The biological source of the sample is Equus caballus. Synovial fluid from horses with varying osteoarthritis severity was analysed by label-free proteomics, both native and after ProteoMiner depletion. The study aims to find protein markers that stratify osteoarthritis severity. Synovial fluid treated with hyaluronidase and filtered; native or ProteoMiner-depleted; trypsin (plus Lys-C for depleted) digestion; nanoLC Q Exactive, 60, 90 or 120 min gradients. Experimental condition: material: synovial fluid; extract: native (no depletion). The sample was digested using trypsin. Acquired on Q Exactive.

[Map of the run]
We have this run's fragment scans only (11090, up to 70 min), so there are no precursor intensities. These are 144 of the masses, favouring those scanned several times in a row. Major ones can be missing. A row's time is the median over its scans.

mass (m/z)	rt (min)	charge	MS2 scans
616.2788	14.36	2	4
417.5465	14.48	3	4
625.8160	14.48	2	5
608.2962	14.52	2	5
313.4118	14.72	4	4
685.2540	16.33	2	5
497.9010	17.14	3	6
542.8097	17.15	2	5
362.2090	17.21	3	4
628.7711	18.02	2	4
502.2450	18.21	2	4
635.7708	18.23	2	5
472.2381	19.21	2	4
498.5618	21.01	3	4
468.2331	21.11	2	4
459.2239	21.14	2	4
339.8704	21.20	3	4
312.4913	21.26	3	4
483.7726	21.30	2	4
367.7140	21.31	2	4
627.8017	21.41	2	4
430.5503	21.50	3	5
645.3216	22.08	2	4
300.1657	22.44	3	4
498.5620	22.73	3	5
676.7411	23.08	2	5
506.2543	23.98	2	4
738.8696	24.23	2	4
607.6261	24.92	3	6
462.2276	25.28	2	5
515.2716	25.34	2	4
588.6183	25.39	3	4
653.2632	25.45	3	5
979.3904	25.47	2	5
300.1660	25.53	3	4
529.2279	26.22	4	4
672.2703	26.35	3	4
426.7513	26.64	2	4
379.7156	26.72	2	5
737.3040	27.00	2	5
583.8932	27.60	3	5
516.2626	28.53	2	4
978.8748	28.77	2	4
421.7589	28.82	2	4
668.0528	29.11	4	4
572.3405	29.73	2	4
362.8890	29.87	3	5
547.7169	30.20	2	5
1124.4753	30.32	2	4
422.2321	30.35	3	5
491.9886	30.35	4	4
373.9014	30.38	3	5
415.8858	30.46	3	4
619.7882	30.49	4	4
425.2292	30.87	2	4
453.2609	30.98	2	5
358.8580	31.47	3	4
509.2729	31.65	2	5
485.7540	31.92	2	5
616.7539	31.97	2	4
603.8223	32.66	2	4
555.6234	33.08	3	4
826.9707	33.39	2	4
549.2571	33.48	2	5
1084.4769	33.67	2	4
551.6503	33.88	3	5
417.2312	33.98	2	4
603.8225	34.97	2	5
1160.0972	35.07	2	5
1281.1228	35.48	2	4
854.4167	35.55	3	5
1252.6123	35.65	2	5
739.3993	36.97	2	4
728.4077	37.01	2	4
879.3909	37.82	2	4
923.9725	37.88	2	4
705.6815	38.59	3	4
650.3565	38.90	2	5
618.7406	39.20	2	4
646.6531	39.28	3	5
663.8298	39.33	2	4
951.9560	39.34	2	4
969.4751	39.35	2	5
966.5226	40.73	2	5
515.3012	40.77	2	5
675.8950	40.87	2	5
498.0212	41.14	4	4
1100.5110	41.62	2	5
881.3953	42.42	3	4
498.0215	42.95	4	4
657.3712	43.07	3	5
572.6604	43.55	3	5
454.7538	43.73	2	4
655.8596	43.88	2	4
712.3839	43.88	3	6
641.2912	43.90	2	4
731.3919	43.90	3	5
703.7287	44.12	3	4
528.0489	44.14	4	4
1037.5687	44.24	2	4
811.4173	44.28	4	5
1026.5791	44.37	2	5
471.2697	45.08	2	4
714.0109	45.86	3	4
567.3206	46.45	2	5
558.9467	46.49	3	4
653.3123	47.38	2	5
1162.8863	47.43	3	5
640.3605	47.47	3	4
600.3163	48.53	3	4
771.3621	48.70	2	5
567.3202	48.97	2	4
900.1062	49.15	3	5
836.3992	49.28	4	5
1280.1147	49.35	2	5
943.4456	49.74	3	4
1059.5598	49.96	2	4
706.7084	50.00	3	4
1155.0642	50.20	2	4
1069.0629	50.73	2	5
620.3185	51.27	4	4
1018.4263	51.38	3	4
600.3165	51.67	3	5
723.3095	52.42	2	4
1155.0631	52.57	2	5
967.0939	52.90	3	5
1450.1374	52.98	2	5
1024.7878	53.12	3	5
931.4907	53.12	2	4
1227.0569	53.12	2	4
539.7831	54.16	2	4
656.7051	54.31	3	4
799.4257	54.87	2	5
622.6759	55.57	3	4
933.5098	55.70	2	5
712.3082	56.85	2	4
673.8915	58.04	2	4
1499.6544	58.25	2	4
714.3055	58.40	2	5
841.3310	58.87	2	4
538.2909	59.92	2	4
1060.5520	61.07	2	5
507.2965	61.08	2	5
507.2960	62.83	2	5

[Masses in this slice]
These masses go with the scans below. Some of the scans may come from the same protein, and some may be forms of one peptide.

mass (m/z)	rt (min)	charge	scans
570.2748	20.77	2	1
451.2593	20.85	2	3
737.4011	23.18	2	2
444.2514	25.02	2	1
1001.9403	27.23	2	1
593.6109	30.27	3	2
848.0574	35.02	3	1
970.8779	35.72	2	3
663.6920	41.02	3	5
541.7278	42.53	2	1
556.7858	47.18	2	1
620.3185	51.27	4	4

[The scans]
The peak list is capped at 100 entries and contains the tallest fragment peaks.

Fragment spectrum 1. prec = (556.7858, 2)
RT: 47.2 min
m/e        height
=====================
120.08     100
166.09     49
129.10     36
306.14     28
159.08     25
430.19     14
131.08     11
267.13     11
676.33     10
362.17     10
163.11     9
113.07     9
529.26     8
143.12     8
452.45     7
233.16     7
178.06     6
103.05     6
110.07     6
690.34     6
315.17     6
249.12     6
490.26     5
Fragment assignments: F immonium (120.08), a2 (159.08), y1 (166.09), y2-18 (249.12), y2 (267.13), y3-18 (306.14), b3 (315.17), DVF internal (362.17), b4 (430.19), y9-18^2 (490.26), b5 (529.26), b6 (676.33)
Proposed peptide: DAKDVFLGTF
ID confidence: 99%
From: Albumin (ALB, P35747)

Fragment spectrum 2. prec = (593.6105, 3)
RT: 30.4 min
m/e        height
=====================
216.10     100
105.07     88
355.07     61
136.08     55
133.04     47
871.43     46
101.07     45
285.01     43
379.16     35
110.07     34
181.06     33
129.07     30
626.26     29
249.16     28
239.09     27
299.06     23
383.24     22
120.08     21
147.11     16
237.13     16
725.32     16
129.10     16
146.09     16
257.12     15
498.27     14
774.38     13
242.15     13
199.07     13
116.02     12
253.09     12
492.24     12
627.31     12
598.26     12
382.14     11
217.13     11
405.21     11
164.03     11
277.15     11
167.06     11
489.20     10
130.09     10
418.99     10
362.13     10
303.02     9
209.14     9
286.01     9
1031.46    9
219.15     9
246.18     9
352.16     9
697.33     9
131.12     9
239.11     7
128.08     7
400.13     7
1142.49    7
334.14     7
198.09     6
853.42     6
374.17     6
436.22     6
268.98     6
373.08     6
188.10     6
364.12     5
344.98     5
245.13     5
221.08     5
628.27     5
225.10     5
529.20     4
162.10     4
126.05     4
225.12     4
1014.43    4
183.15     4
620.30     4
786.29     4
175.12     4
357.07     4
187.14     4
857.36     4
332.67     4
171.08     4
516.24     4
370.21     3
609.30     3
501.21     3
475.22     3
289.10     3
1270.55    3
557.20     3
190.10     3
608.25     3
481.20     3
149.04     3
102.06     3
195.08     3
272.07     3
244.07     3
Fragment assignments: Q immonium (101.07), E immonium (102.06), H immonium (110.07), F immonium (120.08), y1-18 (129.10), y1-17 (130.09), C(cam) immonium (133.04), Y immonium (136.08), y1 (147.11), a2 (188.10), b2-18 (198.09), b2-17 (199.07), b2 (216.10), y2 (246.18), DHV internal (352.16), b3-17 (362.13), EDH-18 internal (364.12), LQQ internal (370.21), PFE internal (374.17), b3 (379.16), EDH internal (382.14), y3 (383.24), QYL internal (405.21), y7^2 (436.22), b4-17 (475.22), EDHV internal (481.20), PFED internal (489.20), b4 (492.24), y4 (498.27), FEDH internal (529.20), y5-18 (609.30), b5 (620.30), PFEDH internal (626.26), y5 (627.31), PFEDHV internal (725.32), y6 (774.38), y7-18 (853.42), y7 (871.43), y8-17 (1014.43), y8 (1031.46), y9-17 (1142.49), y10-17 (1270.55)
Proposed peptide: SQYLQQC(cam)PFEDHVK
ID confidence: 99%
From: Albumin (ALB, P35747)

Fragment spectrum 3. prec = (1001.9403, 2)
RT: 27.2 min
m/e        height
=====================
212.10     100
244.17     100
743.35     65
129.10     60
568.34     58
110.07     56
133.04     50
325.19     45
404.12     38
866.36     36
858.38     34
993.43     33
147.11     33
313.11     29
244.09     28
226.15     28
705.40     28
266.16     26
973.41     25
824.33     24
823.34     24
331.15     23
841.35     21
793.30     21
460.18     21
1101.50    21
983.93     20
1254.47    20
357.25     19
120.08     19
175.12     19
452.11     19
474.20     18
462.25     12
Fragment assignments: H immonium (110.07), F immonium (120.08), y1-18 (129.10), C(cam) immonium (133.04), y1 (147.11), PN internal (212.10), y2-18 (226.15), b2 (244.09), y2 (244.17), HK internal (266.16), PNL internal (325.19), y3 (357.25), b3 (404.12), HPNL internal (462.25), y5 (568.34), y6 (705.40), y7-17 (841.35), y7 (858.38), y8 (973.41), precursor-17^2 (993.43), y9 (1101.50)
Proposed peptide: NEC(cam)FLTHKDDHPNLPK, carrying a calcium ion in place of two protons (+37.947 Da) at an undetermined site
ID confidence: 90%
From: Albumin (ALB, P35747)

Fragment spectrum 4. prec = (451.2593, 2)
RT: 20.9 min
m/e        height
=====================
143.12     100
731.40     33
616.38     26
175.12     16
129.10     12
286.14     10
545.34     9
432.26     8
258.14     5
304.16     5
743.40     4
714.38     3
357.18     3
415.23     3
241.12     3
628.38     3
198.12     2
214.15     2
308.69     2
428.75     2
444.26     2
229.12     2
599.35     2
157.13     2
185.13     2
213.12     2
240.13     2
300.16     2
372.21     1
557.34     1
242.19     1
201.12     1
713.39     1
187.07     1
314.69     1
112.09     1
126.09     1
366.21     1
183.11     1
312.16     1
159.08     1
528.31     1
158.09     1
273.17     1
Fragment assignments: R-17 immonium (112.09), a1 (143.12), AL-28 internal (157.13), y1-17 (158.09), DA-28 internal (159.08), y1 (175.12), AL internal (185.13), DA internal (187.07), LK internal (242.19), a2 (258.14), y4^2 (273.17), b2 (286.14), DAL internal (300.16), y2 (304.16), y5^2 (308.69), b3 (357.18), y6^2 (366.21), y3-17 (415.23), y3 (432.26), y4-17 (528.31), y4 (545.34), y5-17 (599.35), y5 (616.38), y6-18 (713.39), y6-17 (714.38), y6 (731.40)
Proposed peptide: (cam)-LDALKER
ID confidence: 85%
From: Albumin (ALB, P35747)

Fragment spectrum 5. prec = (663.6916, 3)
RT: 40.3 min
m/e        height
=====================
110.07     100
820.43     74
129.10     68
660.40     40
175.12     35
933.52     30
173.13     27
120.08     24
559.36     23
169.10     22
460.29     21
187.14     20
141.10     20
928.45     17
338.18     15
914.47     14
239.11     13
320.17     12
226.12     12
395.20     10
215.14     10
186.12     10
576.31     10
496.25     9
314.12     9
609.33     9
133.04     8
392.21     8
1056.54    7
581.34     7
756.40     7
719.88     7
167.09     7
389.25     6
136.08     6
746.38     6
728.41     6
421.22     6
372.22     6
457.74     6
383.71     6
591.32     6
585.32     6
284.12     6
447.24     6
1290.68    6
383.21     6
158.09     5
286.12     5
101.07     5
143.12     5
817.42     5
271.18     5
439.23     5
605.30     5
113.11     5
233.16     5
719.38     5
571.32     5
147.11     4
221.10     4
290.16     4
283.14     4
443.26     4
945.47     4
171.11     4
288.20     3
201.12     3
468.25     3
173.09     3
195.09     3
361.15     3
Fragment assignments: H immonium (110.07), F immonium (120.08), C(cam) immonium (133.04), VA-28 internal (143.12), y1-17 (158.09), VA internal (171.11), AT internal (173.09), a2 (173.13), y1 (175.12), y3-18^2 (186.12), TL-28 internal (187.14), b2 (201.12), TL internal (215.14), HT-18 internal (221.10), HT internal (239.11), y2-17 (271.18), y2 (288.20), b3-18 (320.17), b3 (338.18), C(cam)TV internal (361.15), y3-17 (372.22), y3 (389.25), b4-18 (421.22), b4 (439.23), y4-17 (443.26), y4 (460.29), y5 (559.36), b10-18^2 (576.31), b10^2 (585.32), y6 (660.40), y12^2 (719.38), y12^2 isotope (719.88), a7 (728.41), b7 (756.40), y7 (820.43), b8 (928.45), y8 (933.52), b9 (1056.54), y11 (1290.68)
Proposed peptide: SLHTLFGD(cam)KLC(cam)TVATLR
ID confidence: 65%
From: Albumin (ALB, P35747), if the peptide is right

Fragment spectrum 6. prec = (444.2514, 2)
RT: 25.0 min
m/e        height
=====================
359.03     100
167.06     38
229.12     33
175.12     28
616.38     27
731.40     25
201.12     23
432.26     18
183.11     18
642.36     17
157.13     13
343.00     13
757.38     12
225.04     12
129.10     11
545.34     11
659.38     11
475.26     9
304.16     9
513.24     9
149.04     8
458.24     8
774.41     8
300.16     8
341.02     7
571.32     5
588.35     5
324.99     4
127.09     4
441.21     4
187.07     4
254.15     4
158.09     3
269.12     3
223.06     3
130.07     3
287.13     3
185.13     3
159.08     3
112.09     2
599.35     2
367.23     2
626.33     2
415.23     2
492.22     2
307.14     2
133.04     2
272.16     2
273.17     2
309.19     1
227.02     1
Fragment assignments: R-17 immonium (112.09), y1-17 (158.09), y1 (175.12), a2 (201.12), b2 (229.12), a3 (272.16), y2-17 (287.13), b3 (300.16), y2 (304.16), y3-17 (458.24), y3 (475.26), y4-17 (571.32), y4 (588.35), y5-17 (642.36), y5 (659.38), y6-17 (757.38), y6 (774.41)
Proposed peptide: LDALK(carb)ER
ID confidence: 90%
From: Albumin (ALB, P35747)

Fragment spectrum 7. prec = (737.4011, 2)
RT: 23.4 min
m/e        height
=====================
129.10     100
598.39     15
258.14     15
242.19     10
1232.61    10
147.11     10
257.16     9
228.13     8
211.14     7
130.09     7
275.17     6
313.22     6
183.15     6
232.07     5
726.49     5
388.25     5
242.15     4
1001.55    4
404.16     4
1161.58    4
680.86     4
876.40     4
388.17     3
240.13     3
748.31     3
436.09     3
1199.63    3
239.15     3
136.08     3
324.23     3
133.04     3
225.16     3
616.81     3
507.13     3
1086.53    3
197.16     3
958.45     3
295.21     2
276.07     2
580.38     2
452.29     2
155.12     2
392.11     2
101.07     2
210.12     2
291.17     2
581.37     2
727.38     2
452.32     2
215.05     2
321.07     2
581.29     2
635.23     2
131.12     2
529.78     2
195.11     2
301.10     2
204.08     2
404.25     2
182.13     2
Fragment assignments: Q immonium (101.07), y1-18 (129.10), y1-17 (130.09), C(cam) immonium (133.04), y1 (147.11), b2-17 (225.16), b2 (242.19), y2-18 (257.16), y2-17 (258.14), y2 (275.17), b3-18 (295.21), b3 (313.22), PLL internal (324.23), y3 (388.25), AC(cam)C(cam) internal (392.11), C(cam)DK internal (404.16), C(cam)C(cam)D internal (436.09), PLLQ internal (452.29), KPLL internal (452.32), AC(cam)C(cam)D internal (507.13), y9^2 (581.29), y5-17 (581.37), y5 (598.39), y10^2 (616.81), y11^2 (680.86), y6 (726.49), b6 (748.31), b7 (876.40), y8 (1001.55), b9 (1086.53), y9 (1161.58), b10 (1199.63), y10 (1232.61)
Proposed peptide: LKAC(cam)C(cam)DKPLLQK
ID confidence: 99%
From: Albumin (ALB, P35747)

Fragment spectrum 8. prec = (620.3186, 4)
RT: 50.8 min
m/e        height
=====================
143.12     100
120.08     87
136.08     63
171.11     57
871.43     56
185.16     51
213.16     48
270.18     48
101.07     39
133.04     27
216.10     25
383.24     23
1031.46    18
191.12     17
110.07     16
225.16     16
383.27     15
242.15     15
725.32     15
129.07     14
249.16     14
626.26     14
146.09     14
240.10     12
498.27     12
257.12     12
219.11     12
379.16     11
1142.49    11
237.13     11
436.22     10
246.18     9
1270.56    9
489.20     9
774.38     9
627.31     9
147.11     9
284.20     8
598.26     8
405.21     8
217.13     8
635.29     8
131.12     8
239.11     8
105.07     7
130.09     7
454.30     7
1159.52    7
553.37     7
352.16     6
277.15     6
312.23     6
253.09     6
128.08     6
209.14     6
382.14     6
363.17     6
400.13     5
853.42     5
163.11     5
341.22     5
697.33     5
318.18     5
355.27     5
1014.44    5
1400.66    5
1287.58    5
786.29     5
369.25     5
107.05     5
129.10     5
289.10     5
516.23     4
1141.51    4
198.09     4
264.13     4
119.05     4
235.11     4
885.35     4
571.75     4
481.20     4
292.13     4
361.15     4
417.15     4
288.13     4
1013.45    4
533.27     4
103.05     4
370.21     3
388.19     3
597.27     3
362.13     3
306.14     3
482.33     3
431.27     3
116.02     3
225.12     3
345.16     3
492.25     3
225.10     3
Against scan 2, this peptide measures about 699.44 Da heavier. Recurring here: that scan's y2, y3, y4, y5, y6, y7, y7^2 and y8.
Fragment assignments: Q immonium (101.07), H immonium (110.07), F immonium (120.08), y1-18 (129.10), y1-17 (130.09), C(cam) immonium (133.04), Y immonium (136.08), a2 (143.12), y1 (147.11), b2 (171.11), LV-28 internal (185.16), AF-28 internal (191.12), SQ-18 internal (198.09), HV-28 internal (209.14), LV internal (213.16), SQ internal (216.10), AF internal (219.11), DH-28 internal (225.10), FS internal (235.11), HV internal (237.13), LQ internal (242.15), y2 (246.18), YL-28 internal (249.16), DH internal (253.09), QQ internal (257.12), QY-28 internal (264.13), b3 (270.18), YL internal (277.15), LVA internal (284.20), AFS-18 internal (288.13), QC(cam) internal (289.10), QY internal (292.13), AFS internal (306.14), VLV internal (312.23), VAF internal (318.18), FSQ-18 internal (345.16), DHV internal (352.16), a4 (355.27), SQY-18 internal (361.15), FSQ internal (363.17), LQQ internal (370.21), SQY internal (379.16), EDH internal (382.14), y3 (383.24), b4 (383.27), QYL internal (405.21), QQC(cam) internal (417.15), LVAF internal (431.27), y7^2 (436.22), EDHV internal (481.20), b5 (482.33), PFED internal (489.20), SQYL internal (492.25), y4 (498.27), y8^2 (516.23), QYLQ internal (533.27), b6 (553.37), y9-17^2 (571.75), PFEDH internal (626.26), y5 (627.31), y10-18^2 (635.29), PFEDHV internal (725.32), y6 (774.38), y7-18 (853.42), y7 (871.43), y8-18 (1013.45), y8-17 (1014.44), y8 (1031.46), y9-18 (1141.51), y9-17 (1142.49), y9 (1159.52), y10-17 (1270.56), y10 (1287.58), y11 (1400.66)
Proposed peptide: GLVLVAFSQYLQQC(cam)PFEDHVK
ID confidence: 99%
From: Albumin (ALB, P35747)

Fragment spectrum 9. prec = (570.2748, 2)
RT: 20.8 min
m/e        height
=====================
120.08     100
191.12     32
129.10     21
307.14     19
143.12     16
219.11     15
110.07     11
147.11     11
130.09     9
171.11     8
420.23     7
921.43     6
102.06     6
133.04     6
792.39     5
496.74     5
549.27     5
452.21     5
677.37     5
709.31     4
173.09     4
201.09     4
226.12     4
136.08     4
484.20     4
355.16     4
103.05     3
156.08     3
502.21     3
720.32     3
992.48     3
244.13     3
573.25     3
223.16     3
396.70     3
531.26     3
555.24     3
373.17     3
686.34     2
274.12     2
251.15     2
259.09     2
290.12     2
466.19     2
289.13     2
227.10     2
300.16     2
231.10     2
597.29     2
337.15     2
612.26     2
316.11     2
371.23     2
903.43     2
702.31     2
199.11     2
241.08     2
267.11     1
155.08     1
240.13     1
Fragment assignments: E immonium (102.06), F immonium (120.08), y1-18 (129.10), y1-17 (130.09), C(cam) immonium (133.04), y1 (147.11), AE-28 internal (173.09), a2 (191.12), AE internal (201.09), b2 (219.11), DK internal (244.13), IC(cam) internal (274.12), y2-18 (289.13), y2-17 (290.12), y2 (307.14), AED internal (316.11), EDK-18 internal (355.16), KEI internal (371.23), EDK internal (373.17), y6^2 (396.70), y3 (420.23), y7-18^2 (452.21), y8^2 (496.74), EDKE internal (502.21), y4-18 (531.26), y4 (549.27), y5 (677.37), b6-18 (702.31), b6 (720.32), y6 (792.39), y7-18 (903.43), y7 (921.43), y8 (992.48)
Proposed peptide: FAEDKEIC(cam)K
ID confidence: 99%
From: Albumin (ALB, P35747)

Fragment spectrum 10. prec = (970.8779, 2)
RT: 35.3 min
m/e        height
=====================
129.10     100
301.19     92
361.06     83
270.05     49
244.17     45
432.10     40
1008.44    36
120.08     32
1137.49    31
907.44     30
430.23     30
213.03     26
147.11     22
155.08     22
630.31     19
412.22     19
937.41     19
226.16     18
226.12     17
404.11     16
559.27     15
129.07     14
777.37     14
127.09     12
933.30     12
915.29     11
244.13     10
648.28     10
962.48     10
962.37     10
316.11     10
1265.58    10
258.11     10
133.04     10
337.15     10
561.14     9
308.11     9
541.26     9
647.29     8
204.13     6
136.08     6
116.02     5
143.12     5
Fragment assignments: a1 (116.02), F immonium (120.08), GP-28 internal (127.09), GA internal (129.07), y1-18 (129.10), C(cam) immonium (133.04), y1 (147.11), GP internal (155.08), y2-18 (226.16), DK internal (244.13), y2 (244.17), GAE internal (258.11), y3 (301.19), C(cam)F internal (308.11), AED internal (316.11), b3 (361.06), a4 (404.11), y4-18 (412.22), y4 (430.23), b4 (432.10), y5-18 (541.26), y5 (559.27), b5 (561.14), y6 (630.31), y7 (777.37), b8-18 (915.29), b8 (933.30), y8 (937.41), precursor-17^2 (962.37), y9 (1008.44), y10 (1137.49), y11 (1265.58)
Proposed peptide: C(pyrocam)C(cam)GAEDKEAC(cam)FAEEGPK
ID confidence: 75%
From: a variant or close relative of Albumin (ALB, P35747), if the peptide is right

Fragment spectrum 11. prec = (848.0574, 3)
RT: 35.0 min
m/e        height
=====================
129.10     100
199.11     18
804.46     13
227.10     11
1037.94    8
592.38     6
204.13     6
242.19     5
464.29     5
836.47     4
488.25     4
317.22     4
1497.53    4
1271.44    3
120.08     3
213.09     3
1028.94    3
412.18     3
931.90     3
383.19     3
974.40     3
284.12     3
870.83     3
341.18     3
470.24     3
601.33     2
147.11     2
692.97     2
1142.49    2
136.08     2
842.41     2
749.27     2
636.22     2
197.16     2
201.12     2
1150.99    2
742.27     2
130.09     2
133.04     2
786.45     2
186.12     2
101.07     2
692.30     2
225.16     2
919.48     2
Fragment assignments: Q immonium (101.07), F immonium (120.08), y1-18 (129.10), y1-17 (130.09), C(cam) immonium (133.04), y1 (147.11), y2-18 (186.12), y2 (204.13), b2-17 (225.16), b2 (242.19), PDA internal (284.12), y3 (317.22), PDK internal (341.18), PDAQ internal (412.18), y4 (464.29), PDKF internal (488.25), y5 (592.38), PDKFL internal (601.33), y7-18 (786.45), y7 (804.46), y8 (919.48), y16^2 (931.90), y18-18^2 (1028.94), y18^2 (1037.94), y20-17^2 (1142.49), y20^2 (1150.99)
Proposed peptide: LKPEPDAQC(cam)AAFQEDPDKFLGK, carrying a calcium ion in place of two protons (+37.947 Da) at an undetermined site
ID confidence: 40%
From: Albumin (ALB, P35747), if the peptide is right

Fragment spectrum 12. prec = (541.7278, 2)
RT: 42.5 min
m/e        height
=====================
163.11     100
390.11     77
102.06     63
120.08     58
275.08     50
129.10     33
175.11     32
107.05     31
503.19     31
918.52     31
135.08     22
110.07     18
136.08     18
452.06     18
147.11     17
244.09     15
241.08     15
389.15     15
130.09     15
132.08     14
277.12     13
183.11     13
Fragment assignments: E immonium (102.06), F immonium (120.08), y2 (175.11), b2 (275.08), C(cam)DL internal (389.15), b3 (390.11), b4 (503.19)
Proposed peptide: NC(cam)DLFEEVG
ID confidence: 99%
From: Albumin (ALB, P35747)

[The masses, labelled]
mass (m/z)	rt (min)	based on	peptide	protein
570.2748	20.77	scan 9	FAEDKEIC(cam)K	ALB
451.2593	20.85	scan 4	(cam)-LDALKER	ALB
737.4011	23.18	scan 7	LKAC(cam)C(cam)DKPLLQK	ALB
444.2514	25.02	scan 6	LDALK(carb)ER	ALB
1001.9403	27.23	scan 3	NEC(cam)FLTHKDDHPNLPK with a calcium ion in place of two protons (+37.947 Da) (unlocalised)	ALB
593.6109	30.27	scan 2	SQYLQQC(cam)PFEDHVK	ALB
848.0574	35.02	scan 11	LKPEPDAQC(cam)AAFQEDPDKFLGK with a calcium ion in place of two protons (+37.947 Da); the site is not settled (only a guess)	ALB, if the peptide is right
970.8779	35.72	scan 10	C(pyrocam)C(cam)GAEDKEAC(cam)FAEEGPK (uncertain)	a variant or close relative of ALB, if the peptide is right
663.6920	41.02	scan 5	SLHTLFGD(cam)KLC(cam)TVATLR (uncertain)	ALB, if the peptide is right
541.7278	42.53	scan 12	NC(cam)DLFEEVG	ALB
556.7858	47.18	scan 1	DAKDVFLGTF	ALB
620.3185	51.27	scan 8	GLVLVAFSQYLQQC(cam)PFEDHVK	ALB

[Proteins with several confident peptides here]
- Scans 1, 2, 3, 4, 6, 7, 8, 9 and 12: 8 peptides of Albumin (ALB, P35747). These scans cover residues 45-65, 123-138, 205-211, 298-309, 332-340, 344-353 and 414-422 of its 607 residues. Scans 5, 10 and 11 may belong here too.